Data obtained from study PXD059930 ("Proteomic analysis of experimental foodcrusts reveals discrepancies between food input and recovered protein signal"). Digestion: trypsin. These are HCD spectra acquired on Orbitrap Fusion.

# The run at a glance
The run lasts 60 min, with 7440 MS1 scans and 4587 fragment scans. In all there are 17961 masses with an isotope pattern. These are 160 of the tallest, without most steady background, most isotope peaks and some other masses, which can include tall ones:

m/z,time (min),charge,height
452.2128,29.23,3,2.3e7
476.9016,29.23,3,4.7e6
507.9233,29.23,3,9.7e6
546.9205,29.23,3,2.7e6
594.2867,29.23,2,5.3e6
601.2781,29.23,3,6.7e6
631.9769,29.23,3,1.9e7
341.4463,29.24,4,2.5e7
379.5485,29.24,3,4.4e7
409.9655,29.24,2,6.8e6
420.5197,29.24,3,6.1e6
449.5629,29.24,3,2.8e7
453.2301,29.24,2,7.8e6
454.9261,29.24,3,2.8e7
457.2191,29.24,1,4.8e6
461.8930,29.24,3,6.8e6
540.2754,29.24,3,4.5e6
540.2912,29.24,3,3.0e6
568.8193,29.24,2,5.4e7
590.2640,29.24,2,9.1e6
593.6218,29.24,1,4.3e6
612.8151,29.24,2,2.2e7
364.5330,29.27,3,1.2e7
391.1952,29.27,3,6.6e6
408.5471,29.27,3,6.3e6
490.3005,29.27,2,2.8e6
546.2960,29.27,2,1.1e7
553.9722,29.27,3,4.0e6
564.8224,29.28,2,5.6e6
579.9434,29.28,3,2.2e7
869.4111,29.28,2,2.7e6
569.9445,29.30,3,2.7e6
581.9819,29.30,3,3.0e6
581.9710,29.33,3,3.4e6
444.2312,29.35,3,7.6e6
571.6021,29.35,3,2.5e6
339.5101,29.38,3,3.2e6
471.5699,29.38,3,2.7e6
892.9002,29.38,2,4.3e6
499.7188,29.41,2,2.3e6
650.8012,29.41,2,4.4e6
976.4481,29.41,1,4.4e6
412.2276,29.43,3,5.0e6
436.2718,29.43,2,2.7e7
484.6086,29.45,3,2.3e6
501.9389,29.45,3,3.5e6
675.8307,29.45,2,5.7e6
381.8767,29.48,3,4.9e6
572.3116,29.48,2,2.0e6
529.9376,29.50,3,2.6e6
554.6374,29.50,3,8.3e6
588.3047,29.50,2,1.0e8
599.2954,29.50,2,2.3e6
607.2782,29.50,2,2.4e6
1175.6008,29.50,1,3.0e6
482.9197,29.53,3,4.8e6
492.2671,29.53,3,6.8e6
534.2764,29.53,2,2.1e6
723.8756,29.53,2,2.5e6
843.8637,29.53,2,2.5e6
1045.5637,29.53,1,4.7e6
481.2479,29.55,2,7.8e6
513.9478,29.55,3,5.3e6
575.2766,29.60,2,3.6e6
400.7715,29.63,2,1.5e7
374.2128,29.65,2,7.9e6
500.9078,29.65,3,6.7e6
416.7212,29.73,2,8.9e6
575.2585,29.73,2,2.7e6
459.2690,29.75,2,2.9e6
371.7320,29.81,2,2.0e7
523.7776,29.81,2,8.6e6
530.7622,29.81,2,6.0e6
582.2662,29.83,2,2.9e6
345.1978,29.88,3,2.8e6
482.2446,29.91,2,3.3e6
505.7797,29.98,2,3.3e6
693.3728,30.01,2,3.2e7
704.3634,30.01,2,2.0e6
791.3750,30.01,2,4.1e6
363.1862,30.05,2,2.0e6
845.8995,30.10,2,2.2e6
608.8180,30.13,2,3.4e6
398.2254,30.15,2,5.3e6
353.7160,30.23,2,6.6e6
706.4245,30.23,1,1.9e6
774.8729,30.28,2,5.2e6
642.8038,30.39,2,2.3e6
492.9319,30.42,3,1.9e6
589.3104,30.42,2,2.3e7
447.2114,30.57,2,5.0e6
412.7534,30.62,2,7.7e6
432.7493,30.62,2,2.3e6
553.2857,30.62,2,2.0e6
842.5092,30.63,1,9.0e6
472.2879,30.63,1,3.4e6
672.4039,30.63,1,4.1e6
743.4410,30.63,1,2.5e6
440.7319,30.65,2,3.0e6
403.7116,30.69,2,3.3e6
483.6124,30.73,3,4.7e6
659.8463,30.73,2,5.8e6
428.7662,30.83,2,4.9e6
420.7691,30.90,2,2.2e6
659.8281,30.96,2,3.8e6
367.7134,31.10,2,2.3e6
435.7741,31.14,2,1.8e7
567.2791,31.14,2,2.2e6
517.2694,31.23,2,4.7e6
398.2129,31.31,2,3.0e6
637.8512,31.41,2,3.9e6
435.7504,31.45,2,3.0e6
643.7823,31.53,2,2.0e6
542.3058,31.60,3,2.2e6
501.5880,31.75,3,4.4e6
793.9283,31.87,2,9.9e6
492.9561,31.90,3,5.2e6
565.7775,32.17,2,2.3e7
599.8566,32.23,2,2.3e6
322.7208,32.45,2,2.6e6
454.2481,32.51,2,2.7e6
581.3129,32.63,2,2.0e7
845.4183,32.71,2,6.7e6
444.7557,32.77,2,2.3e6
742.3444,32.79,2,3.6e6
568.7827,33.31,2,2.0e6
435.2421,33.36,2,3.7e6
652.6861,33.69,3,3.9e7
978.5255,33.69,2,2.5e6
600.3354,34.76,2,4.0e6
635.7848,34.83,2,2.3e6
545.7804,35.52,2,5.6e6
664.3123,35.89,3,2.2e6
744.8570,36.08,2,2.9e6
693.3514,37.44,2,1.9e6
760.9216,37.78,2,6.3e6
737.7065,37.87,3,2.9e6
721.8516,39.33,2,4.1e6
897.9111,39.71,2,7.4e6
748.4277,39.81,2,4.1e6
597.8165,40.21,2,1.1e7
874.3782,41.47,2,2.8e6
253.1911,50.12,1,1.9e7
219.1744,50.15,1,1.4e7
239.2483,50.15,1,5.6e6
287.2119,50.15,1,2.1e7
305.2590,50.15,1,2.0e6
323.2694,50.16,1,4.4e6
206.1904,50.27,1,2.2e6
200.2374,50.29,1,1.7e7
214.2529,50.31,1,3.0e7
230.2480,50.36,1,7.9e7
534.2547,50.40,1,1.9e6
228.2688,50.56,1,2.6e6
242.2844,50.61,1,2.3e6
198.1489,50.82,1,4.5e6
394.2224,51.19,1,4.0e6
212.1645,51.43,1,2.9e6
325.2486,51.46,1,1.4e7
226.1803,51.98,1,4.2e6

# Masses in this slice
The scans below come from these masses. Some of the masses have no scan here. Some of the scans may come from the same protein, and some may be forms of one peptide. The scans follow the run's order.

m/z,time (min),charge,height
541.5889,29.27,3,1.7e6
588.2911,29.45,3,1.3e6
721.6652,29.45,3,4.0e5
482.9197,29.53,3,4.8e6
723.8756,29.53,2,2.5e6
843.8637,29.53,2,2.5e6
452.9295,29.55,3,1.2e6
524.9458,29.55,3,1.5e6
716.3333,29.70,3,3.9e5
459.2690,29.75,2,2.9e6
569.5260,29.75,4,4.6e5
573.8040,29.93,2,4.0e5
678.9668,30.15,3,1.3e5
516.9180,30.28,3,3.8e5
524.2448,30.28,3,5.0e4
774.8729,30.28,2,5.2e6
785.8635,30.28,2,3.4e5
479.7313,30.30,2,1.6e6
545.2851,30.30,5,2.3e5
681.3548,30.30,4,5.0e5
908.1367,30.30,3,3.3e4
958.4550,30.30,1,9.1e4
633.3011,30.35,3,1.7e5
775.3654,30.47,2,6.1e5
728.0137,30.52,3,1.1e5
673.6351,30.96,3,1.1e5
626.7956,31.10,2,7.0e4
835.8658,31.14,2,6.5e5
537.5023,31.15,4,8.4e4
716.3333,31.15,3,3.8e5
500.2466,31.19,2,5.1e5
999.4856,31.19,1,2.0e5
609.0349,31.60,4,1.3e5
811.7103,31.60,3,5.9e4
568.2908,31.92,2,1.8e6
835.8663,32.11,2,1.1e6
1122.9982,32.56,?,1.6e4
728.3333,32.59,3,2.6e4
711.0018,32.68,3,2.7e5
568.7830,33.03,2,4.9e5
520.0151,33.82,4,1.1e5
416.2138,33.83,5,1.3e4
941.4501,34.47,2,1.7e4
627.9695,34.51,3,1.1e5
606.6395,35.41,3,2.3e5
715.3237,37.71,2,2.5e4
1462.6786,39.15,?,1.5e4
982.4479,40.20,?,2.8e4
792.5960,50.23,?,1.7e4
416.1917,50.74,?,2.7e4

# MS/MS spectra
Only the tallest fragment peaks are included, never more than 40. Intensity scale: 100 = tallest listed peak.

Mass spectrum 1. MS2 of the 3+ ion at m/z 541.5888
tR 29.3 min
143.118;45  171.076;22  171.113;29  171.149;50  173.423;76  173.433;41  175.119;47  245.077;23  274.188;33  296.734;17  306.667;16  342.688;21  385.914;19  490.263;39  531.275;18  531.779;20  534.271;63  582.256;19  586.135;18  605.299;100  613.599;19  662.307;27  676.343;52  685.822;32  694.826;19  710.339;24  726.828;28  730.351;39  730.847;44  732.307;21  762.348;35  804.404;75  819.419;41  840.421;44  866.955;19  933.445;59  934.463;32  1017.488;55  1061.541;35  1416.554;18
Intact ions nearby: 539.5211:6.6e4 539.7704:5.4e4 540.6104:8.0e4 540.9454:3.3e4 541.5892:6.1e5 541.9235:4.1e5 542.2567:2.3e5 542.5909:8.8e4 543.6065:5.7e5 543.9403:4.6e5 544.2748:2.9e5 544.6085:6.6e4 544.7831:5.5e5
Identified fragments: {"a2": 143.118, "b2": 171.113, "y1": 175.119, "internal ED": 245.077, "y9^2": 531.275, "y9^2+i": 531.779, "y4": 534.271, "y11^2": 662.307, "y6": 676.343, "y12-CH4SO^2": 694.826, "y12^2": 726.828, "y13-CH4SO^2": 730.351, "y13-CH4SO^2+i": 730.847, "y13^2": 762.348, "y7": 804.404, "y8": 933.445, "y9": 1061.541}
Top candidate: VAEDM(ox)KEQAAMVER, probability 99%

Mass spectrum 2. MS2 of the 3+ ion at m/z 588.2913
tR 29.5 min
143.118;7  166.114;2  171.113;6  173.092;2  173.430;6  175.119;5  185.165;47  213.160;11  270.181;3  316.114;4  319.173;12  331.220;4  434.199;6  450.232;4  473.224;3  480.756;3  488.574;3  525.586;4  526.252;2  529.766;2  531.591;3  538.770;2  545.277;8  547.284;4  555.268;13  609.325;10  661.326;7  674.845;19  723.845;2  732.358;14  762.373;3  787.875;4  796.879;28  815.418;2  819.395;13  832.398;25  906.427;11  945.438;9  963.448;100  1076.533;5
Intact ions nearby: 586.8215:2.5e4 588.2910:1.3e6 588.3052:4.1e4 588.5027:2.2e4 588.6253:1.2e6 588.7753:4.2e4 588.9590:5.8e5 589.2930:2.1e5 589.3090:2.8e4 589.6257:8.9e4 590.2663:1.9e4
Compared with scan 1, the neutral mass is about 140.11 Da heavier. The peaks in common include scan 1's b2 and y1. Moved by the same mass, divided by the ion's charge: scan 1's y11^2 to 732.358 (y12^2 here), y12^2 to 796.879 (y13^2 here), y13^2 to 832.398 (y14^2 here).
Identified fragments: {"a2": 143.118, "y2^2": 166.114, "b2": 171.113, "y1": 175.119, "internal AED": 316.114, "y2": 331.220, "y8^2": 480.756, "y12^3": 488.574, "y13^3": 531.591, "y9^2": 545.277, "y14^3": 555.268, "y10^2": 609.325, "y11^2": 674.845, "y12-NH3^2": 723.845, "y12^2": 732.358, "y13-H2O^2": 787.875, "y13^2": 796.879, "y7-NH3": 815.418, "y14^2": 832.398}
Top candidate: VAEDMKEQAAMVERR, probability 99%

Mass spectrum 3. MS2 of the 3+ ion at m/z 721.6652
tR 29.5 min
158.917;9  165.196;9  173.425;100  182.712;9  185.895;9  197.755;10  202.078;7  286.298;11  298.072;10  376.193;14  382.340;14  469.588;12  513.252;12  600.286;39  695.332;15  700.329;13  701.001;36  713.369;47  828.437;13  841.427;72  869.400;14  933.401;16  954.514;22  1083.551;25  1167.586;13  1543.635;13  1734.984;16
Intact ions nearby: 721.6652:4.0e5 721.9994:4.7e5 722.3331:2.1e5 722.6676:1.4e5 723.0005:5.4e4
Identified fragments: {"y3": 376.193, "y4": 513.252, "y5": 600.286, "prec-CH4SO^3": 700.329, "y6": 713.369, "y7": 841.427, "b8-CH4SO": 869.400, "b8": 933.401, "y8": 954.514, "y9": 1083.551}
Top candidate: KM(ox)EGDLNEM(ox)EIQLSHSNR, probability 90%

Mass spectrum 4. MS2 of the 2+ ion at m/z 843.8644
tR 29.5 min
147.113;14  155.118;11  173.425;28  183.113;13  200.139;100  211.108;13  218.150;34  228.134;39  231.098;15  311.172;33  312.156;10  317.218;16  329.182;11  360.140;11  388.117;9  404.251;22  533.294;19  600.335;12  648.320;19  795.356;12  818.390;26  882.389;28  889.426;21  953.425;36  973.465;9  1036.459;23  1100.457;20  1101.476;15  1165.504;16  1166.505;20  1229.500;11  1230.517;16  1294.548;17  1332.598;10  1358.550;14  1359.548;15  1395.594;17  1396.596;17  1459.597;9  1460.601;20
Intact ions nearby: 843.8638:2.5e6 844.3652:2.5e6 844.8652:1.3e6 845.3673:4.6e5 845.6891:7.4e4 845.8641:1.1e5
Identified fragments: {"y1": 147.113, "a2": 200.139, "b2-NH3": 211.108, "y2": 218.150, "b2": 228.134, "internal TE": 231.098, "b3-H2O": 311.172, "b3-NH3": 312.156, "y3": 317.218, "b3": 329.182, "internal TEE": 360.140, "y4": 404.251, "y5": 533.294, "y6": 648.320, "y7": 795.356, "y8-CH4SO": 818.390, "y8": 882.389, "y9-CH4SO": 889.426, "y9": 953.425, "y10-CH4SO": 1036.459, "y10": 1100.457, "y11-CH4SO": 1165.504, "y11-CH4SO+i": 1166.505, "y11": 1229.500, "y12-CH4SO": 1294.548, "y12": 1358.550, "y12+i": 1359.548, "y13-CH4SO": 1395.594, "y13-CH4SO+i": 1396.596, "y13": 1459.597}
Top candidate: NLTEEM(ox)ASM(ox)DESVAK, probability 95%

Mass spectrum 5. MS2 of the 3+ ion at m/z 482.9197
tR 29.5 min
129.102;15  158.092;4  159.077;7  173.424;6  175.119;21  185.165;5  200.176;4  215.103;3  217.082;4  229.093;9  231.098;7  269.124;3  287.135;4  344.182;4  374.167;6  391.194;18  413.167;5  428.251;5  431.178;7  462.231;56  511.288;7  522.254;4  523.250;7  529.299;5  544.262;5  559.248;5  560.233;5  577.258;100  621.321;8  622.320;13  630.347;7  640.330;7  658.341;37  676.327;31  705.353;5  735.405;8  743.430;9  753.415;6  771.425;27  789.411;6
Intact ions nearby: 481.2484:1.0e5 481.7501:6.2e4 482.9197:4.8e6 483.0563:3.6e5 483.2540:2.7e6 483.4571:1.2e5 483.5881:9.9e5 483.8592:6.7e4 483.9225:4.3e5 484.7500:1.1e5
Identified fragments: {"y1-NH3": 158.092, "internal AS": 159.077, "y1": 175.119, "a2": 200.176, "internal VD": 215.103, "internal SE": 217.082, "internal ET": 231.098, "y2-NH3": 287.135, "internal TEL": 344.182, "y3-NH3": 374.167, "y3": 391.194, "b4": 428.251, "internal AETE": 431.178, "y4": 462.231, "b5-H2O": 511.288, "b5": 529.299, "y5-H2O": 559.248, "y5-NH3": 560.233, "y5": 577.258, "a6": 630.347, "b6-H2O": 640.330, "b6": 658.341, "y6": 676.327, "a7": 743.430, "b7-H2O": 753.415, "b7": 771.425, "y7": 789.411}
Top candidate: KVAETELVDASER, probability 99%

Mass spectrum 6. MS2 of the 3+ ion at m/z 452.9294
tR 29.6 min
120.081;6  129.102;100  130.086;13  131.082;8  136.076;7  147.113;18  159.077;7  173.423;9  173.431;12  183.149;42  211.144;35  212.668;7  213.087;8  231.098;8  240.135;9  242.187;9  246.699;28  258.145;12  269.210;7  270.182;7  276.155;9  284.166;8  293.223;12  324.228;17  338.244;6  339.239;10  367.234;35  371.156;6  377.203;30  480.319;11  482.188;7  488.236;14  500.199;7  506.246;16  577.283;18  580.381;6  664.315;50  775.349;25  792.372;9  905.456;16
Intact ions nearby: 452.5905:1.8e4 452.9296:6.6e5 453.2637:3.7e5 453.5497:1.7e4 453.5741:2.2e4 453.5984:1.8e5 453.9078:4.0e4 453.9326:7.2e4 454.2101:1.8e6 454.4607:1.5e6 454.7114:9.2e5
Identified fragments: {"y1-H2O": 129.102, "y1-NH3": 130.086, "y1": 147.113, "b2": 242.187, "y2-H2O": 258.145, "y2": 276.155, "internal PLL": 324.228, "b3": 339.239, "y3": 377.203, "y4-H2O": 488.236, "y4": 506.246, "y5": 577.283, "y6": 664.315, "y7-NH3": 775.349, "y7": 792.372, "y8": 905.456}
Top candidate: IKPLLQSAETEK, probability 99%

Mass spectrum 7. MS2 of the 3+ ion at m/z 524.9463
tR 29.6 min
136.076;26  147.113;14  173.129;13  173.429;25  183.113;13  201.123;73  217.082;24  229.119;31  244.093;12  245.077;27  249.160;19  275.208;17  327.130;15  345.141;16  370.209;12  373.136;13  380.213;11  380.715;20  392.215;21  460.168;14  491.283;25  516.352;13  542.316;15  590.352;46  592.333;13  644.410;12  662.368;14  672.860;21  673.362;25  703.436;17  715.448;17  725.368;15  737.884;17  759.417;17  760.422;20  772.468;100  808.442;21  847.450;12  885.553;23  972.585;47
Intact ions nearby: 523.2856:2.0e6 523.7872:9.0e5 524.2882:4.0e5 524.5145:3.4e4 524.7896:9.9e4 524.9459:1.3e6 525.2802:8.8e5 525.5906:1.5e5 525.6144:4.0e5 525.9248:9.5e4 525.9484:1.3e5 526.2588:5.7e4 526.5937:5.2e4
Identified fragments: {"y1": 147.113, "a2": 201.123, "internal ED-CO": 217.082, "b2": 229.119, "internal ED": 245.077, "y2": 275.208, "internal EQS-H2O": 327.130, "internal EQS": 345.141, "internal QLQ": 370.209, "internal DEQ": 373.136, "internal DEQS": 460.168, "y4": 516.352, "y10-NH3^2": 542.316, "y5": 644.410, "y12^2": 672.860, "y12^2+i": 673.362, "y6": 715.448, "y7": 772.468, "y8": 885.553, "y9": 972.585}
Top candidate: VEDEQSLGAQLQKK, probability 99%

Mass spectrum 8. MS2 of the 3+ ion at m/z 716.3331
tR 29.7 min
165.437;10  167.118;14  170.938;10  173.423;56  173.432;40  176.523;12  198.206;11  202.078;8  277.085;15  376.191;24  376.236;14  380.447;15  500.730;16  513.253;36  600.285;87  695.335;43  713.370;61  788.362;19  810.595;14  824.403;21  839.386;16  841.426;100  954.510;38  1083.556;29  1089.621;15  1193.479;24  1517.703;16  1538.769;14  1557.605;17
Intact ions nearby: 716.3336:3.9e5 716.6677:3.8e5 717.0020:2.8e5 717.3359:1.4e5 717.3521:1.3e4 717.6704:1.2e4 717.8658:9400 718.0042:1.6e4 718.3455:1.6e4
Relative to scan 3, this peptide measures about 16.00 Da lighter. Shared peaks include scan 3's y3, y4, y5, y6, y7, y8 and y9.
Identified fragments: {"internal EM(ox)": 277.085, "y3": 376.191, "y4": 513.253, "y5": 600.285, "y6": 713.370, "b7": 788.362, "y7-NH3": 824.403, "y7": 841.426, "y8": 954.510, "y9": 1083.556, "b10": 1193.479}
Top candidate: KMEGDLNEM(ox)EIQLSHSNR, probability 65% / KM(ox)EGDLNEMEIQLSHSNR, probability 25%

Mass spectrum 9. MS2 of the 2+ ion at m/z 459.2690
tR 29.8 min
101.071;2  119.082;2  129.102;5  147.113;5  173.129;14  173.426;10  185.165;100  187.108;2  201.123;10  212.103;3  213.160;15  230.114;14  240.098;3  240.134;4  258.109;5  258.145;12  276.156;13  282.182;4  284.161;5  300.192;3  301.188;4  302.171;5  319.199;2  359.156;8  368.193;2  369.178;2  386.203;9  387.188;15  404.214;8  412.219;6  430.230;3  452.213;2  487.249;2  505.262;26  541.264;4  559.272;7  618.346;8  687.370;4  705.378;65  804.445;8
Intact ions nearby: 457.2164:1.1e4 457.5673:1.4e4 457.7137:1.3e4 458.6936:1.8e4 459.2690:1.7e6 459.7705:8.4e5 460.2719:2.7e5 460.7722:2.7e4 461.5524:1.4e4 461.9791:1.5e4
Identified fragments: {"immonium Q": 101.071, "y1-H2O": 129.102, "y1": 147.113, "internal SL-CO": 173.129, "a2": 185.165, "internal VS": 187.108, "internal SL": 201.123, "internal TQ-H2O": 212.103, "b2": 213.160, "internal TQ": 230.114, "internal QE-H2O": 240.098, "internal QE": 258.109, "y2-H2O": 258.145, "y2": 276.156, "b3-H2O": 282.182, "internal SLT-H2O": 284.161, "b3": 300.192, "internal SLT": 302.171, "internal TQE": 359.156, "y3-H2O": 386.203, "y3-NH3": 387.188, "y3": 404.214, "internal SLTQ": 430.230, "y4-H2O": 487.249, "y4": 505.262, "y5": 618.346, "y6-H2O": 687.370, "y6": 705.378, "y7": 804.445}
Top candidate: LVSLTQEK, probability 99%

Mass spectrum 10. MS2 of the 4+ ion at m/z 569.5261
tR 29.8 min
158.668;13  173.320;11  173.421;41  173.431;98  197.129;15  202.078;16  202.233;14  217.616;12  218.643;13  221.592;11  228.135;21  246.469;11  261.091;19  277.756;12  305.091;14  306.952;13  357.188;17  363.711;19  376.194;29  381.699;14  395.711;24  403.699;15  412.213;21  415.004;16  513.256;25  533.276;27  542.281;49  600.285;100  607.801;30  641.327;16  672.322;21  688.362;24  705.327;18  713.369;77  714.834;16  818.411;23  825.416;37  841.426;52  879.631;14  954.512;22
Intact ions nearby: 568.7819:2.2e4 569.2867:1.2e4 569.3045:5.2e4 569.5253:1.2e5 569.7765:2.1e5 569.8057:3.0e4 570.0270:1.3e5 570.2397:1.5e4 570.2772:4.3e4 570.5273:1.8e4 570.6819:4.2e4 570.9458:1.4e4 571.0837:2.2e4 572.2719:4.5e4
Against scan 3, this peptide measures about 112.10 Da heavier. The peaks in common include that scan's y3, y4, y5, y6, y7 and y8.
Identified fragments: {"internal LN": 228.135, "internal EM": 261.091, "y6^2": 357.188, "y3": 376.194, "y7-H2O^2": 412.213, "y4": 513.256, "b4": 533.276, "y9^2": 542.281, "y5": 600.285, "y10^2": 607.801, "b6-CH4SO": 641.327, "y11^2": 672.322, "b6": 705.327, "y6": 713.369, "b7": 818.411, "y7": 841.426, "y8": 954.512}
Top candidate: KKM(ox)EGDLNEMEIQLSHSNR, probability 99%

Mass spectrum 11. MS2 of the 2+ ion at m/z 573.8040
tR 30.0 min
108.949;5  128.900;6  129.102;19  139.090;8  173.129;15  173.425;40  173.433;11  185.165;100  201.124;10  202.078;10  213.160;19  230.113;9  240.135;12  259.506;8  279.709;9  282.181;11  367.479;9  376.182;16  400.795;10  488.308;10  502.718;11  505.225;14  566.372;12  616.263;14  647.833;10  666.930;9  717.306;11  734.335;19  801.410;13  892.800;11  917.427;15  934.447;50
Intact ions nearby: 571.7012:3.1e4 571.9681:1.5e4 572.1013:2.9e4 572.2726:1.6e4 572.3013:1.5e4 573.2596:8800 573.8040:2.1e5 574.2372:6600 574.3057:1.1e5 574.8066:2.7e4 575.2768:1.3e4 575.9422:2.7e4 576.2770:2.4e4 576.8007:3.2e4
Relative to scan 9, this peptide measures about 229.07 Da heavier. The peaks in common include scan 9's b2. Shifted by that mass: that scan's y1 to 376.182 (y3 here), y2 to 505.225 (y4 here), y4 to 734.335 (y6 here), y6 to 934.447 (y8 here).
Identified fragments: {"internal SL-CO": 173.129, "a2": 185.165, "internal SL": 201.124, "b2": 213.160, "internal TQ": 230.113, "b3-H2O": 282.181, "y3": 376.182, "y4": 505.225, "y5-NH3": 616.263, "y6-NH3": 717.306, "y6": 734.335, "y8-NH3": 917.427, "y8": 934.447}
Top candidate: LVSLTQEKND, probability 85%

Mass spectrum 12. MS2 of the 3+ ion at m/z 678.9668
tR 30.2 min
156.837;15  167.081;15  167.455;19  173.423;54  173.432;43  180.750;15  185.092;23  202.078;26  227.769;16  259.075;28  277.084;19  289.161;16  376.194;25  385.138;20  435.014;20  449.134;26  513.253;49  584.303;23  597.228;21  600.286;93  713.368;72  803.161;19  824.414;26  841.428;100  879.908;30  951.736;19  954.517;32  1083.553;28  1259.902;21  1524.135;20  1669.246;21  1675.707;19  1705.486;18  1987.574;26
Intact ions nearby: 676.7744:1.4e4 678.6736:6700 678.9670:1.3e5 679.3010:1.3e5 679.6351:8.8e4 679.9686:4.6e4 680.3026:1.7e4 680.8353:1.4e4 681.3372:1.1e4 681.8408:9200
Compared with scan 3, this peptide measures about 128.10 Da lighter. Recurring here: scan 3's y3, y4, y5, y6, y7, y8 and y9.
Identified fragments: {"b2-H2O": 259.075, "b2": 277.084, "y2": 289.161, "y3": 376.194, "b4-CH4SO": 385.138, "b4": 449.134, "y4": 513.253, "y5": 600.286, "y6": 713.368, "y7": 841.428, "y15^2": 879.908, "y8": 954.517, "y9": 1083.553}
Top candidate: M(ox)EGDLNEM(ox)EIQLSHSNR, probability 99%

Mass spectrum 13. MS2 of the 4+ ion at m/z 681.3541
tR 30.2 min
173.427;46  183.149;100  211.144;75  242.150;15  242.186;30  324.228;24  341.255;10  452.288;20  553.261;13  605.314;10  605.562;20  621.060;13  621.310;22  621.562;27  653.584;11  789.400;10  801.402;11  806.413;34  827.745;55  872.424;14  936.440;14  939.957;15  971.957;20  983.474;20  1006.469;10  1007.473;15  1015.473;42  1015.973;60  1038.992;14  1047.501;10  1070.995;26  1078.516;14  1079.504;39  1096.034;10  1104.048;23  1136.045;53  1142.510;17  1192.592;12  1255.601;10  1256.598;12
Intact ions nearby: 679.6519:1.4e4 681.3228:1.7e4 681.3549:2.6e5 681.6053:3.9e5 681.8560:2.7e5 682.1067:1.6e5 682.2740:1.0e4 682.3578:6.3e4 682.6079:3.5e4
Identified fragments: {"b2": 242.186, "internal PLL": 324.228, "internal PLLQ": 452.288, "y4": 553.261, "y21^4": 621.060, "y21^4+i": 621.310, "y21^4+2i": 621.562, "y21^3": 827.745, "y15^2": 936.440, "y16-CH4SO^2": 939.957, "y16^2": 971.957, "y17-CH4SO^2": 983.474, "y17-H2O^2": 1006.469, "y8-CH4SO": 1007.473, "y17^2": 1015.473, "y17^2+i": 1015.973, "y18-CH4SO^2": 1047.501, "y18-NH3^2": 1070.995, "y9-CH4SO": 1078.516, "y18^2": 1079.504, "y19-CH4SO^2": 1104.048, "y19^2": 1136.045, "y9": 1142.510, "y20^2": 1192.592, "y10": 1255.601, "y10+i": 1256.598}
Top candidate: IKPLLQSAETEKELANM(ox)KENYEK, probability 90%

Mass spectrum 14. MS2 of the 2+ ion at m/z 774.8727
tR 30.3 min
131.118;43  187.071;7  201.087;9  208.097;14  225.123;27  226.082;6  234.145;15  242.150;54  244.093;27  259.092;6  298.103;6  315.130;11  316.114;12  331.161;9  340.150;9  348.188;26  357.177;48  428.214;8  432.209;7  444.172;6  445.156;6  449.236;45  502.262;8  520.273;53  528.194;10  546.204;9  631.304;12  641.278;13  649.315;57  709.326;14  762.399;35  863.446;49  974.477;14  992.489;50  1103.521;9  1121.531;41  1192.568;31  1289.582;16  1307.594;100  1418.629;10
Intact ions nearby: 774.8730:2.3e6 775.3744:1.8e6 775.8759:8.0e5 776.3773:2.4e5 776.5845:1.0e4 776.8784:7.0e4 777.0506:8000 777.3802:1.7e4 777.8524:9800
Identified fragments: {"internal DA": 187.071, "internal AE": 201.087, "b2-NH3": 225.123, "y2": 234.145, "b2": 242.150, "internal QD": 244.093, "internal EE": 259.092, "internal DAE-H2O": 298.103, "internal QDA": 315.130, "internal DAE": 316.114, "y3-NH3": 331.161, "b3-NH3": 340.150, "y3": 348.188, "b3": 357.177, "b4": 428.214, "y4-NH3": 432.209, "internal QDAE": 444.172, "internal DAEE": 445.156, "y4": 449.236, "y5-H2O": 502.262, "y5": 520.273, "y6-H2O": 631.304, "y6": 649.315, "y13-H2O^2": 709.326, "y7": 762.399, "y8": 863.446, "y9-H2O": 974.477, "y9": 992.489, "y10-H2O": 1103.521, "y10": 1121.531, "y11": 1192.568, "y12-H2O": 1289.582, "y12": 1307.594, "y13-NH3": 1418.629}
Top candidate: LQDAEETIEATNSK, probability 99%

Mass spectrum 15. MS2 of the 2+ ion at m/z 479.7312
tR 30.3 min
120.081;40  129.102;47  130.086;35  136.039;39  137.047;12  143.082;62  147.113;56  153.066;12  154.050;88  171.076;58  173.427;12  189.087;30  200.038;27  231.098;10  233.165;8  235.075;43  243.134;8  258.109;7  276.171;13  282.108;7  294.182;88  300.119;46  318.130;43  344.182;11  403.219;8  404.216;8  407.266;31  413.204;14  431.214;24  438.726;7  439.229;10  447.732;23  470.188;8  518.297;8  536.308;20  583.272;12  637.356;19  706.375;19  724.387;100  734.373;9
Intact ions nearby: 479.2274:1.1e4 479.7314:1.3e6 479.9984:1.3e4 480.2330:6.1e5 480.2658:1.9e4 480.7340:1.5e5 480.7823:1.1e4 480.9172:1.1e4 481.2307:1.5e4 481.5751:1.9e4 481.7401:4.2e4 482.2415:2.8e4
Identified fragments: {"immonium F": 120.081, "y1-H2O": 129.102, "y1-NH3": 130.086, "y1": 147.113, "b2-CH4SO": 171.076, "internal ST": 189.087, "internal TE": 231.098, "b2": 235.075, "internal EL": 243.134, "b3-CH4SO": 258.109, "y2-H2O": 276.171, "y2": 294.182, "internal STE-H2O": 300.119, "internal STE": 318.130, "internal TEL": 344.182, "y3": 407.266, "internal STEL": 431.214, "prec-CH4SO^2": 447.732, "y4-H2O": 518.297, "y4": 536.308, "y5": 637.356, "y6-H2O": 706.375, "y6": 724.387}
Top candidate: SM(ox)STELFK, probability 99%

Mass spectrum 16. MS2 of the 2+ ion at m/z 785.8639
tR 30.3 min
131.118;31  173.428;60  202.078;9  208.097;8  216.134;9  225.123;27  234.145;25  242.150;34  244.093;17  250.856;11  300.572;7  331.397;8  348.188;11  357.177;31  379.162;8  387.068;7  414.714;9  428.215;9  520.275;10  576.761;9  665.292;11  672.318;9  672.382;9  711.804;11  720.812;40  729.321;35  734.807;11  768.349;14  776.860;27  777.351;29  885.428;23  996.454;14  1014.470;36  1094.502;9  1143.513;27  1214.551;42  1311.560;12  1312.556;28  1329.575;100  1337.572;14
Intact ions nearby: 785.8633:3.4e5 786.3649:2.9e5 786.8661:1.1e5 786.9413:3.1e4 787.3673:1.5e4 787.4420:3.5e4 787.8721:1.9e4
Against scan 14, this peptide measures about 21.98 Da heavier. Recurring here: scan 14's b2, b3, b4, y2, y3 and y5. Shifted by that mass: that scan's y8 to 885.428, y9 to 1014.470, y10 to 1143.513, y11 to 1214.551, y12 to 1329.575.
Identified fragments: {"y2-H2O": 216.134, "b2-NH3": 225.123, "y2": 234.145, "b2": 242.150, "internal QD": 244.093, "y3": 348.188, "b3": 357.177, "b4": 428.215, "y5": 520.275, "y12^2": 665.292, "y13-NH3^2": 720.812, "y13^2": 729.321, "prec-H2O^2": 776.860, "prec-NH3^2": 777.351, "y8": 885.428, "y9-H2O": 996.454, "y9": 1014.470, "y10": 1143.513, "y11": 1214.551, "y12-H2O": 1311.560, "y12-NH3": 1312.556, "y12": 1329.575, "b12": 1337.572}
Top candidate: LQDAEETIEATNSK with a sodium ion in place of a proton (+21.982 Da) (unlocalised), probability 90%

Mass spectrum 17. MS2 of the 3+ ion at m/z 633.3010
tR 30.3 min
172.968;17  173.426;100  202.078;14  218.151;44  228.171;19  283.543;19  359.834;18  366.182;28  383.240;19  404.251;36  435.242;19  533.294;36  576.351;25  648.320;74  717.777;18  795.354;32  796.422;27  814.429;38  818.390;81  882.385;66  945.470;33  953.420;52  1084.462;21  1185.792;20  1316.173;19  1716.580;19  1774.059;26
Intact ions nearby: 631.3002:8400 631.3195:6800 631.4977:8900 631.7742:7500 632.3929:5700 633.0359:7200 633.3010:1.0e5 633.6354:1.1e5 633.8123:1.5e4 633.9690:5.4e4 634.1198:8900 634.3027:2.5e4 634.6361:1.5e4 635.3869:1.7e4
Relative to scan 4, the neutral mass is about 211.17 Da heavier. Shared peaks include that scan's y2, y4, y5, y6, y7, y8 and y9.
Identified fragments: {"y2": 218.151, "b2": 228.171, "y4": 404.251, "y5": 533.294, "y6": 648.320, "y7": 795.354, "b7-H2O": 796.422, "b7": 814.429, "y8-CH4SO": 818.390, "y8": 882.385, "b8": 945.470, "y9": 953.420, "y10": 1084.462}
Top candidate: VKNLTEEMASM(ox)DESVAK, probability 99%

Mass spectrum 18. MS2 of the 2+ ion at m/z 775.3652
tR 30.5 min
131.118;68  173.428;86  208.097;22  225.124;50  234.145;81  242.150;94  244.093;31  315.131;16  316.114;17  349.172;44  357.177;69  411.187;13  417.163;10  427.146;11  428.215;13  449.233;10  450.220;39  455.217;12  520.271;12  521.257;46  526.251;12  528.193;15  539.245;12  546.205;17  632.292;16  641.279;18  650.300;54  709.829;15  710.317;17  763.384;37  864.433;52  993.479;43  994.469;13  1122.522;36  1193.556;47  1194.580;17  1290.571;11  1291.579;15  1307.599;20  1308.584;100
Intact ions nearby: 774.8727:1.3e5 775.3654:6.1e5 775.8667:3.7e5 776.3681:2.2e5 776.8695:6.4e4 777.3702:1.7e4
Against scan 14, this peptide measures about 0.98 Da heavier. The peaks in common include scan 14's b2, b3, b4 and y2. Shifted by that mass: that scan's y3 to 349.172, y4 to 450.220, y5 to 521.257, y6 to 650.300, y7 to 763.384.
Identified fragments: {"b2-NH3": 225.124, "y2": 234.145, "b2": 242.150, "internal QD": 244.093, "internal QDA": 315.131, "internal DAE": 316.114, "y3": 349.172, "b3": 357.177, "b4-NH3": 411.187, "internal EATN(deam)": 417.163, "b4": 428.215, "y4": 450.220, "y5": 521.257, "b5-H2O": 539.245, "y6-H2O": 632.292, "y6": 650.300, "y13-NH3^2": 710.317, "y7": 763.384, "y8": 864.433, "y9": 993.479, "y10": 1122.522, "y11": 1193.556, "y12-H2O": 1290.571, "y12-H2O+i": 1291.579, "y12": 1308.584}
Top candidate: LQDAEETIEATN(deam)SK, probability 99%

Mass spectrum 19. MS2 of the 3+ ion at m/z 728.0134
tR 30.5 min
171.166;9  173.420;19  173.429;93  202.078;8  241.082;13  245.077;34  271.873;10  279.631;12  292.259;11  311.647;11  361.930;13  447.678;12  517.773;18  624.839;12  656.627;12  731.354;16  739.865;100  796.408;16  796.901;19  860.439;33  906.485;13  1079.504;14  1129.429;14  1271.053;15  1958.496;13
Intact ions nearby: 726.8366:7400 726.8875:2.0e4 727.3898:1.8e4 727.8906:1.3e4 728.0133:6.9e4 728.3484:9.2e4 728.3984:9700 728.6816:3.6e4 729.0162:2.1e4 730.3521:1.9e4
Identified fragments: {"y2-H2O": 245.077, "b9^2": 517.773, "b11^2": 624.839, "b13-NH3^2": 731.354, "b13^2": 739.865, "b14^2": 796.408, "b15^2": 860.439, "b8": 906.485}
Top candidate: KALQEAHQQTLDDLQAEED, probability 90%

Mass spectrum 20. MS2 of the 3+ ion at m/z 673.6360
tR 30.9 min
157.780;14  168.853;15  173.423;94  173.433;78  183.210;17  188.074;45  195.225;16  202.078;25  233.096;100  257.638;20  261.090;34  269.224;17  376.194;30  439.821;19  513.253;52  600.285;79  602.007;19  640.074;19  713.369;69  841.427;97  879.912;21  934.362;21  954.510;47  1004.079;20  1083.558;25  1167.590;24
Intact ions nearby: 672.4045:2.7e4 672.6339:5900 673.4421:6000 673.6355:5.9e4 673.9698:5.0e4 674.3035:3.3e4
Compared with scan 12, the neutral mass is about 15.99 Da lighter. The peaks in common include that scan's y3, y4, y5, y6, y7, y8, y9 and y15^2. Moved by the same mass: scan 12's b2 to 261.090.
Identified fragments: {"a2": 233.096, "b2": 261.090, "y3": 376.194, "y4": 513.253, "y5": 600.285, "y6": 713.369, "y7": 841.427, "y15^2": 879.912, "y8": 954.510, "y9": 1083.558}
Top candidate: MEGDLNEM(ox)EIQLSHSNR, probability 98%

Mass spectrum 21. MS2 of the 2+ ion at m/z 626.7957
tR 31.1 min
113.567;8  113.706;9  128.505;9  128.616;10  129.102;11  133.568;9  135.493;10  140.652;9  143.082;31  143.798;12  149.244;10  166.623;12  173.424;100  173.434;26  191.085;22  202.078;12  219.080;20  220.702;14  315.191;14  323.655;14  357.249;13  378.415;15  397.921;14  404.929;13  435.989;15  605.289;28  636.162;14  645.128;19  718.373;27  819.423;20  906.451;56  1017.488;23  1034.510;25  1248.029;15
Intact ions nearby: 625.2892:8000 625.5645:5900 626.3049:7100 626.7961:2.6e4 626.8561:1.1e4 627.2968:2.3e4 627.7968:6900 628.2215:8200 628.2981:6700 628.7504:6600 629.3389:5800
Identified fragments: {"a2": 191.085, "b2": 219.080, "y5": 605.289, "y6": 718.373, "y7": 819.423, "y8": 906.451, "y9-NH3": 1017.488, "y9": 1034.510}
Top candidate: SMQSTLDSEVR, probability 99%

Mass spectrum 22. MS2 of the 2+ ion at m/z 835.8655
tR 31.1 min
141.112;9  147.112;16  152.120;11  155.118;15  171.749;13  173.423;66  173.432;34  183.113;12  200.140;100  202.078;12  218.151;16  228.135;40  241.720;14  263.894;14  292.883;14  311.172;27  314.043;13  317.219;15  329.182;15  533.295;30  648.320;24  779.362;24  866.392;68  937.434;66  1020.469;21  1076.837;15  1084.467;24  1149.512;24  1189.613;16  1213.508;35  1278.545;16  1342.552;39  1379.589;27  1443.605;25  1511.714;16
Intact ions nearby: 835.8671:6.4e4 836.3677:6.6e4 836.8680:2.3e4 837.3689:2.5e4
Against scan 4, this peptide measures about 16.00 Da lighter. Recurring here: scan 4's b2, b3, y1, y2, y3, y5 and y6. Shifted by that mass: scan 4's y7 to 779.362, y8 to 866.392, y9 to 937.434, y10 to 1084.467, y11 to 1213.508.
Identified fragments: {"y1": 147.112, "a2": 200.140, "y2": 218.151, "b2": 228.135, "b3-H2O": 311.172, "y3": 317.219, "b3": 329.182, "y5": 533.295, "y6": 648.320, "y7": 779.362, "y8": 866.392, "y9": 937.434, "y10-CH4SO": 1020.469, "y10": 1084.467, "y11-CH4SO": 1149.512, "y11": 1213.508, "y12": 1342.552, "y13": 1443.605}
Top candidate: NLTEEM(ox)ASMDESVAK, probability 98%

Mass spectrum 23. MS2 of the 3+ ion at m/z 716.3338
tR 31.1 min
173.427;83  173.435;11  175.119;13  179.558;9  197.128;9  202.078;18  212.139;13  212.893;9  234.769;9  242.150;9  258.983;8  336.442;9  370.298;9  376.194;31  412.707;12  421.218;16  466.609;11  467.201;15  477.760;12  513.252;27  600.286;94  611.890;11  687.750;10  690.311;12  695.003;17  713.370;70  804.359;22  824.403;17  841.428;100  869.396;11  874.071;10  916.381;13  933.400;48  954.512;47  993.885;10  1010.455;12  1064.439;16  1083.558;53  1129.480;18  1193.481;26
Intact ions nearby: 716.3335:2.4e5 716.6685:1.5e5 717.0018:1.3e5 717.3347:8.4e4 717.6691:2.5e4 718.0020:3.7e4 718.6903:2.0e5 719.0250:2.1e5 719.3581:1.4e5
Against scan 3, this peptide measures about 15.99 Da lighter. Shared peaks include scan 3's b8, y3, y4, y5, y6, y7, y8 and y9.
Identified fragments: {"y1": 175.119, "b2-CH4SO": 212.139, "internal IQ": 242.150, "y3": 376.194, "y7-NH3^2": 412.707, "y7^2": 421.218, "b8^2": 467.201, "y8^2": 477.760, "y4": 513.252, "y5": 600.286, "b6": 690.311, "prec-CH4SO^3": 695.003, "y6": 713.370, "b7": 804.359, "y7-NH3": 824.403, "y7": 841.428, "b8-CH4SO": 869.396, "b8": 933.400, "y8": 954.512, "b9": 1064.439, "y9": 1083.558, "b10-CH4SO": 1129.480, "b10": 1193.481}
Top candidate: KM(ox)EGDLNEMEIQLSHSNR, probability 99%

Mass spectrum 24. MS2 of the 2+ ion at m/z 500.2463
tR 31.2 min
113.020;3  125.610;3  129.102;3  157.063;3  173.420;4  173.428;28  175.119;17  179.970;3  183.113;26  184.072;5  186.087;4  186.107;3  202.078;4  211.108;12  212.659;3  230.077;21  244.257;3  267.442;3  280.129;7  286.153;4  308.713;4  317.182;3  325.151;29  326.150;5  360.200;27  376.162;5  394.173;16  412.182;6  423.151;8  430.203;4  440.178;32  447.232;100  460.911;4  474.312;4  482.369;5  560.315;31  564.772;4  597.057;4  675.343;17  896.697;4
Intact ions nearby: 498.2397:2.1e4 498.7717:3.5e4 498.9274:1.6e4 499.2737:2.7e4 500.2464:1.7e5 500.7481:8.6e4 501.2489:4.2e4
Identified fragments: {"y1": 175.119, "a2": 183.113, "internal GQ": 186.087, "b2": 211.108, "internal ND": 230.077, "y2-NH3": 286.153, "b3": 325.151, "y3": 360.200, "a4": 412.182, "b4-NH3": 423.151, "y4-NH3": 430.203, "b4": 440.178, "y4": 447.232, "y5": 560.315, "y6": 675.343}
Top candidate: (pyro)-QVNDISGQR, probability 99%

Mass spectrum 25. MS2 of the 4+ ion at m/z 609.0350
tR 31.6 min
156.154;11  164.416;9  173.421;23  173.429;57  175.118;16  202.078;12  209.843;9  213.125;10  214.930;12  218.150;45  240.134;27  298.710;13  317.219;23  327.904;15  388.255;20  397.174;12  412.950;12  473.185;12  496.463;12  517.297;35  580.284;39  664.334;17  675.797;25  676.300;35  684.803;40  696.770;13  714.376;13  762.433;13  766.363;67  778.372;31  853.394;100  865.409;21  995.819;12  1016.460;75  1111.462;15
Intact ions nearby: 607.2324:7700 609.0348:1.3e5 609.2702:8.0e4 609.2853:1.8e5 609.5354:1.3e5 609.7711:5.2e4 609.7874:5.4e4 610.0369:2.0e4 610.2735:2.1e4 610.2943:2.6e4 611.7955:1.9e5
Identified fragments: {"y2": 218.150, "b2-H2O": 240.134, "y3": 317.219, "y4": 388.255, "internal EIDD": 473.185, "y5": 517.297, "y6": 664.334, "b11-H2O^2": 675.797, "b11-H2O^2+i": 676.300, "b11^2": 684.803, "y7-CH4SO": 714.376, "y7": 778.372, "y8": 865.409}
Top candidate: EKSEYKMEIDDLSSNM(ox)EAVAK, probability 85%

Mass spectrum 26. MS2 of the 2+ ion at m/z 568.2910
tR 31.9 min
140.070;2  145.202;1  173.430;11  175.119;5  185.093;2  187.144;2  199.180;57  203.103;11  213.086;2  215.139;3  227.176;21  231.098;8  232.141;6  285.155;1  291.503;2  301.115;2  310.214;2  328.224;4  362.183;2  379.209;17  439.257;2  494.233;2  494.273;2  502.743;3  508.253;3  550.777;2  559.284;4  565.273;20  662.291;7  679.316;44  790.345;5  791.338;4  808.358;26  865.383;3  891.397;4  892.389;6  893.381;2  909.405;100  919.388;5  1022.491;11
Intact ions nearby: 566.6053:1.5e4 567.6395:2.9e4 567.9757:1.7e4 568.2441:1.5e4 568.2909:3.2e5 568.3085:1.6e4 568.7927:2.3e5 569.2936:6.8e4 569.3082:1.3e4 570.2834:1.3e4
Identified fragments: {"y1": 175.119, "internal LT-CO": 187.144, "a2": 199.180, "internal TE-CO": 203.103, "internal TE-H2O": 213.086, "internal LT": 215.139, "b2": 227.176, "internal TE": 231.098, "y2": 232.141, "internal ENG": 301.115, "b3-H2O": 310.214, "b3": 328.224, "y3-NH3": 362.183, "y3": 379.209, "b4-H2O": 439.257, "y9-H2O^2": 502.743, "y4": 508.253, "prec-H2O^2": 559.284, "y5": 565.273, "y6-NH3": 662.291, "y6": 679.316, "y7-H2O": 790.345, "y7-NH3": 791.338, "y7": 808.358, "y8-H2O": 891.397, "y8": 909.405, "y9": 1022.491}
Top candidate: LLTENGEFGR, probability 99%

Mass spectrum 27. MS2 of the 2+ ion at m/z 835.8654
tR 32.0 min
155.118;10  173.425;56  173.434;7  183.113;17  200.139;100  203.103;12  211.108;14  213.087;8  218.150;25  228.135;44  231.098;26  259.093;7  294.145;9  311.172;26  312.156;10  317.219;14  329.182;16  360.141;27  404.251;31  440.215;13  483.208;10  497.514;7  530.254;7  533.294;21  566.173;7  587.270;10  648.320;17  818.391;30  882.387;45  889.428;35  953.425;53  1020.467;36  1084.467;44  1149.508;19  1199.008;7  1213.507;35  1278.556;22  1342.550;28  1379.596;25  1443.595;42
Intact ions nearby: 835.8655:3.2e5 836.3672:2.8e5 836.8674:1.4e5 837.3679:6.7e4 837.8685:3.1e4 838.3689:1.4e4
Same precursor as scan 22. A modification may sit on another residue here, which would move the fragments between the two sites. Shared peaks include scan 22's y2, y3, y5, y6, y10, y11, y12 and y13.
Identified fragments: {"a2": 200.139, "internal TE-CO": 203.103, "b2-NH3": 211.108, "internal TE-H2O": 213.087, "y2": 218.150, "b2": 228.135, "internal TE": 231.098, "internal EE": 259.093, "b3-H2O": 311.172, "b3-NH3": 312.156, "y3": 317.219, "b3": 329.182, "internal TEE": 360.141, "y4": 404.251, "b4-H2O": 440.215, "y5": 533.294, "b5": 587.270, "y6": 648.320, "y8-CH4SO": 818.391, "y8": 882.387, "y9-CH4SO": 889.428, "y9": 953.425, "y10-CH4SO": 1020.467, "y10": 1084.467, "y11-CH4SO": 1149.508, "y11": 1213.507, "y12-CH4SO": 1278.556, "y12": 1342.550, "y13-CH4SO": 1379.596, "y13": 1443.595}
Top candidate: NLTEEMASM(ox)DESVAK, probability 95% / NLTEEMSSMDESVAK, probability 5%

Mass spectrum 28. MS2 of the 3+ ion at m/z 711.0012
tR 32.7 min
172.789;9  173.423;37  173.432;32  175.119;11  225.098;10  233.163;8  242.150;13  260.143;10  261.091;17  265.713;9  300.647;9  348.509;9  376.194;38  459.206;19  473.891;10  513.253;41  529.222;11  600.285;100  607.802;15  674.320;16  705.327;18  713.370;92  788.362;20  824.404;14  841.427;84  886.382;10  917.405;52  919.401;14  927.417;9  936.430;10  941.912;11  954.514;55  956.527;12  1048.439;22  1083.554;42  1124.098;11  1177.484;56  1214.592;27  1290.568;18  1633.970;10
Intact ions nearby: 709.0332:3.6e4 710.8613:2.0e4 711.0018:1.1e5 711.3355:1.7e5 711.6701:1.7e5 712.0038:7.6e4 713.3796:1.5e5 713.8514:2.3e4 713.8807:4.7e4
Relative to scan 23, this peptide measures about 16.00 Da lighter. Recurring here: scan 23's y1, y3, y4, y5, y6, y7, y8 and y9. Moved by the same mass, divided by the ion's charge: that scan's b6 to 674.320, b7 to 788.362, b8 to 917.405, b8^2 to 459.206, b9 to 1048.439.
Identified fragments: {"y1": 175.119, "internal SH": 225.098, "internal IQ": 242.150, "b2": 260.143, "internal ME": 261.091, "y5^2": 300.647, "y3": 376.194, "b8^2": 459.206, "y4": 513.253, "y5": 600.285, "y10^2": 607.802, "b6": 674.320, "prec-NH3^3": 705.327, "y6": 713.370, "b7": 788.362, "y7-NH3": 824.404, "y7": 841.427, "b8": 917.405, "y16^2": 936.430, "y8": 954.514, "b9": 1048.439, "y9": 1083.554, "b10": 1177.484, "y10": 1214.592, "b11": 1290.568}
Top candidate: KMEGDLNEMEIQLSHSNR, probability 99%

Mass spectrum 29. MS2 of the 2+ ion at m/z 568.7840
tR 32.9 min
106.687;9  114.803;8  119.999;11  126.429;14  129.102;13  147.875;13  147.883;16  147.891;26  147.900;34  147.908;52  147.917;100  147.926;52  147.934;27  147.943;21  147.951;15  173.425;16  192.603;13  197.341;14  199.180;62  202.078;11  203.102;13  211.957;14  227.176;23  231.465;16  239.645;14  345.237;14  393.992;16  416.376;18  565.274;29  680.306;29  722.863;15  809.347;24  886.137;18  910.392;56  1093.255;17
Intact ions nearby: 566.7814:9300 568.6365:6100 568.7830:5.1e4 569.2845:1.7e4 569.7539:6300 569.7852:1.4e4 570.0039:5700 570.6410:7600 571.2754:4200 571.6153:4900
Compared with scan 26, the neutral mass is about 0.99 Da heavier. The peaks in common include that scan's b2 and y5. Moved by the same mass: that scan's y6 to 680.306, y7 to 809.347, y8 to 910.392.
Identified fragments: {"a2": 199.180, "b2": 227.176, "y5": 565.274, "y6": 680.306, "y7": 809.347, "y8": 910.392}
Top candidate: LLTEN(deam)GEFGR, probability 80%

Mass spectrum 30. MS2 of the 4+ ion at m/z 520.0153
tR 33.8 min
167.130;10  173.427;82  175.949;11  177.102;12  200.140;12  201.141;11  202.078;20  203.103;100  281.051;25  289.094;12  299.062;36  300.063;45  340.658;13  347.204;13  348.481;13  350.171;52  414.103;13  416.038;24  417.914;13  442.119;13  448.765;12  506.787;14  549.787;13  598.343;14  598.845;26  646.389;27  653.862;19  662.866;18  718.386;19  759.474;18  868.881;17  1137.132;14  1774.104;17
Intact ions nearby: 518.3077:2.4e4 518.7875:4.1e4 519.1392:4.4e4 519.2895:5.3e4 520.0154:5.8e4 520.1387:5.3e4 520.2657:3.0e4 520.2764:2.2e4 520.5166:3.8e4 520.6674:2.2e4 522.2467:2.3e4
Identified fragments: {"y3-NH3^2": 200.140, "y7^2": 448.765, "y10^2": 598.343, "y5": 646.389, "y11-H2O^2": 653.862, "y11^2": 662.866, "y12-H2O^2": 718.386, "y6": 759.474}
Top candidate: MKNSYEEALDHLETLKR, probability 90%

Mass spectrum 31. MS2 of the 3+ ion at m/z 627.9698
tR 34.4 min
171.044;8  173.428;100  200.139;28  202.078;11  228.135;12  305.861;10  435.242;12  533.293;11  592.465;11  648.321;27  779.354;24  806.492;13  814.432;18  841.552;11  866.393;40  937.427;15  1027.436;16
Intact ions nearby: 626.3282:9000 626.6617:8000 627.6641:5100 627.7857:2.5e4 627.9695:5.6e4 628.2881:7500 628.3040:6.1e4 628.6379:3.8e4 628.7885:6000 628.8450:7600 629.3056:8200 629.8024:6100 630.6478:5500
Compared with scan 17, this peptide measures about 15.99 Da lighter. The peaks in common include scan 17's b7, y5 and y6. Moved by the same mass: that scan's y7 to 779.354, y8 to 866.393, y9 to 937.427.
Identified fragments: {"y2-H2O": 200.139, "y5": 533.293, "y6": 648.321, "y7": 779.354, "b7": 814.432, "y8": 866.393, "y9": 937.427}
Top candidate: VKNLTEEMASMDESVAK, probability 90%

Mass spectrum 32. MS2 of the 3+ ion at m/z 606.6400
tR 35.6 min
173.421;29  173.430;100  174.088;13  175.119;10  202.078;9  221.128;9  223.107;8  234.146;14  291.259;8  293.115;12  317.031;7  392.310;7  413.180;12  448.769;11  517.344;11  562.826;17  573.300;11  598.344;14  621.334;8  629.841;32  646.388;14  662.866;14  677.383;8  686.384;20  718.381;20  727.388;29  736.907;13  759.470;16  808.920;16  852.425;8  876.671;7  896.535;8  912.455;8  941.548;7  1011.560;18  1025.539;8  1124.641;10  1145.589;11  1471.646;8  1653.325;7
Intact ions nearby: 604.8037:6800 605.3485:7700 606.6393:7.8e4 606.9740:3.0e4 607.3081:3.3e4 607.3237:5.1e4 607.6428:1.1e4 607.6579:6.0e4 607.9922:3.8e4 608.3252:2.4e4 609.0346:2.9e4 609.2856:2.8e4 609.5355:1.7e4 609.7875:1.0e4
Against scan 30, the neutral mass is about 259.13 Da lighter. Recurring here: that scan's y5, y6, y7^2, y10^2 and y11^2.
Identified fragments: {"a2": 174.088, "y1": 175.119, "y7^2": 448.769, "y4": 517.344, "y9^2": 562.826, "y10^2": 598.344, "y5": 646.388, "y11^2": 662.866, "y12-H2O^2": 718.381, "y12^2": 727.388, "y6": 759.470, "y13^2": 808.920, "y14^2": 852.425, "y7": 896.535, "y8": 1011.560, "y9": 1124.641}
Top candidate: NSYEEALDHLETLKR, probability 60% / NSYEEAIDHLETLKR, probability 40%

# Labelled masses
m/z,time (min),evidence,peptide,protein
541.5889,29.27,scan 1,VAEDM(ox)KEQAAMVER,"Myosin heavy chain, fast skeletal muscle (A0ABM3CJA1)"
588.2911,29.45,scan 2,VAEDMKEQAAMVERR,"Myosin heavy chain, fast skeletal muscle (A0ABM3CJA1)"
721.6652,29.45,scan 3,KM(ox)EGDLNEM(ox)EIQLSHSNR,"Myosin heavy chain, fast skeletal muscle (A0ABM3CJA1)"
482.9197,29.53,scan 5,KVAETELVDASER,"Myosin heavy chain, fast skeletal muscle (A0ABM3CJA1)"
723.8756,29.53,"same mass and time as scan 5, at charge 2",KVAETELVDASER,"Myosin heavy chain, fast skeletal muscle (A0ABM3CJA1)"
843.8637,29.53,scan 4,NLTEEM(ox)ASM(ox)DESVAK,"Myosin heavy chain, fast skeletal muscle (A0ABM3CJA1)"
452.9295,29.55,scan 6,IKPLLQSAETEK,"Myosin heavy chain, fast skeletal muscle (A0ABM3CJA1)"
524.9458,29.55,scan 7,VEDEQSLGAQLQKK,"Myosin heavy chain, fast skeletal muscle (A0ABM3CJA1)"
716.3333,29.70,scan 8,KMEGDLNEM(ox)EIQLSHSNR (site uncertain),"Myosin heavy chain, fast skeletal muscle (A0ABM3CJA1)"
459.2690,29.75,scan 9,LVSLTQEK,"Myosin heavy chain, fast skeletal muscle (A0ABM3CJA1)"
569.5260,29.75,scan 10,KKM(ox)EGDLNEMEIQLSHSNR,"Myosin heavy chain, fast skeletal muscle (A0ABM3CJA1)"
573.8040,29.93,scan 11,LVSLTQEKND,"Myosin heavy chain, fast skeletal muscle (A0ABM3CJA1)"
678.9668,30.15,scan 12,M(ox)EGDLNEM(ox)EIQLSHSNR,"Myosin heavy chain, fast skeletal muscle (A0ABM3CJA1)"
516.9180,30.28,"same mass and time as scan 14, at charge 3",LQDAEETIEATNSK,"Myosin heavy chain, fast skeletal muscle (A0ABM3CJA1)"
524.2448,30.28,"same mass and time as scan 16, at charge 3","LQDAEETIEATNSK, carrying a sodium ion in place of a proton (+21.982 Da) at an undetermined site","Myosin heavy chain, fast skeletal muscle (A0ABM3CJA1)"
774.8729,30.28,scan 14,LQDAEETIEATNSK,"Myosin heavy chain, fast skeletal muscle (A0ABM3CJA1)"
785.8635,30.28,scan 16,LQDAEETIEATNSK + a sodium ion in place of a proton (+21.982 Da) (site open),"Myosin heavy chain, fast skeletal muscle (A0ABM3CJA1)"
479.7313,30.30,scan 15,SM(ox)STELFK,"Myosin heavy chain, fast skeletal muscle (A0ABM3CJA1)"
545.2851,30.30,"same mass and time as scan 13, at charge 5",IKPLLQSAETEKELANM(ox)KENYEK,"Myosin heavy chain, fast skeletal muscle (A0ABM3CJA1)"
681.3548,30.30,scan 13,IKPLLQSAETEKELANM(ox)KENYEK,"Myosin heavy chain, fast skeletal muscle (A0ABM3CJA1)"
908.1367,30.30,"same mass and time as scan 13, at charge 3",IKPLLQSAETEKELANM(ox)KENYEK,"Myosin heavy chain, fast skeletal muscle (A0ABM3CJA1)"
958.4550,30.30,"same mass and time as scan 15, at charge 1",SM(ox)STELFK,"Myosin heavy chain, fast skeletal muscle (A0ABM3CJA1)"
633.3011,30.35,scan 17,VKNLTEEMASM(ox)DESVAK,"Myosin heavy chain, fast skeletal muscle (A0ABM3CJA1)"
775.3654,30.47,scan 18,LQDAEETIEATN(deam)SK,"Myosin heavy chain, fast skeletal muscle (A0ABM3CJA1)"
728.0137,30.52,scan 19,KALQEAHQQTLDDLQAEED,"Myosin heavy chain, fast skeletal muscle (A0ABM3CJA1) (or a close relative)"
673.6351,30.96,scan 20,MEGDLNEM(ox)EIQLSHSNR,"Myosin heavy chain, fast skeletal muscle (A0ABM3CJA1)"
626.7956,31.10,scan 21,SMQSTLDSEVR,"Myosin heavy chain, fast skeletal muscle (A0ABM3CJA1)"
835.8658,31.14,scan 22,NLTEEM(ox)ASMDESVAK,"Myosin heavy chain, fast skeletal muscle (A0ABM3CJA1)"
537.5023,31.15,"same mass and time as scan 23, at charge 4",KM(ox)EGDLNEMEIQLSHSNR,"Myosin heavy chain, fast skeletal muscle (A0ABM3CJA1)"
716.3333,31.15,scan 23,KM(ox)EGDLNEMEIQLSHSNR,"Myosin heavy chain, fast skeletal muscle (A0ABM3CJA1)"
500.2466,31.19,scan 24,(pyro)-QVNDISGQR,"Myosin heavy chain, fast skeletal muscle (A0ABM3CJA1)"
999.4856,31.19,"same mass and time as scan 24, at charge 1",(pyro)-QVNDISGQR,"Myosin heavy chain, fast skeletal muscle (A0ABM3CJA1)"
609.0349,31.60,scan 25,EKSEYKMEIDDLSSNM(ox)EAVAK,"Myosin heavy chain, fast skeletal muscle (A0ABM3CJA1)"
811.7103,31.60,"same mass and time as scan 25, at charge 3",EKSEYKMEIDDLSSNM(ox)EAVAK,"Myosin heavy chain, fast skeletal muscle (A0ABM3CJA1)"
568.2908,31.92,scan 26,LLTENGEFGR,"Myosin heavy chain, fast skeletal muscle (A0ABM3CJA1)"
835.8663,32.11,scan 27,NLTEEMASM(ox)DESVAK,"Myosin heavy chain, fast skeletal muscle (A0ABM3CJA1)"
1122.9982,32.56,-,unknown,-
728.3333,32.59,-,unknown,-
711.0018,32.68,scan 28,KMEGDLNEMEIQLSHSNR,"Myosin heavy chain, fast skeletal muscle (A0ABM3CJA1)"
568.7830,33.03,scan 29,LLTEN(deam)GEFGR (uncertain),"Myosin heavy chain, fast skeletal muscle (A0ABM3CJA1), if the peptide is right"
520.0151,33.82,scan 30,MKNSYEEALDHLETLKR,"Myosin heavy chain, fast skeletal muscle (A0ABM3CJA1)"
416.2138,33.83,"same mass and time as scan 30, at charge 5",MKNSYEEALDHLETLKR,"Myosin heavy chain, fast skeletal muscle (A0ABM3CJA1)"
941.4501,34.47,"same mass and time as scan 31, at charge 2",VKNLTEEMASMDESVAK,"Myosin heavy chain, fast skeletal muscle (A0ABM3CJA1)"
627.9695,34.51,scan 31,VKNLTEEMASMDESVAK,"Myosin heavy chain, fast skeletal muscle (A0ABM3CJA1)"
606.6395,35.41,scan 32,NSYEEALDHLETLKR (I or L uncertain),"Myosin heavy chain, fast skeletal muscle (A0ABM3CJA1)"
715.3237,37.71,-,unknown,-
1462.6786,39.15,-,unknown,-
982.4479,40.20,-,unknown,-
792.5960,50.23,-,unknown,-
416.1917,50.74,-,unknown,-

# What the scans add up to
- Scans 1, 2, 3, 4, 5, 6, 7, 8, 9, 10, 11, 12, 13, 14, 15, 16, 17, 18, 19, 20, 21, 22, 23, 24, 25, 26, 27, 28, 30, 31 and 32: 22 peptides of Myosin heavy chain, fast skeletal muscle (LOC106591213, A0ABM3CJA1, Salmo salar). These scans cover residues 838-860, 879-888, 977-993, 999-1017, 1096-1109, 1222-1242, 1271-1279, 1282-1291, 1399-1412, 1478-1502, 1598-1608, 1618-1636, 1665-1679 and 1702-1714 of its 1937 residues. 1 of the peptides could also come from a close relative. Scan 29 may belong here too.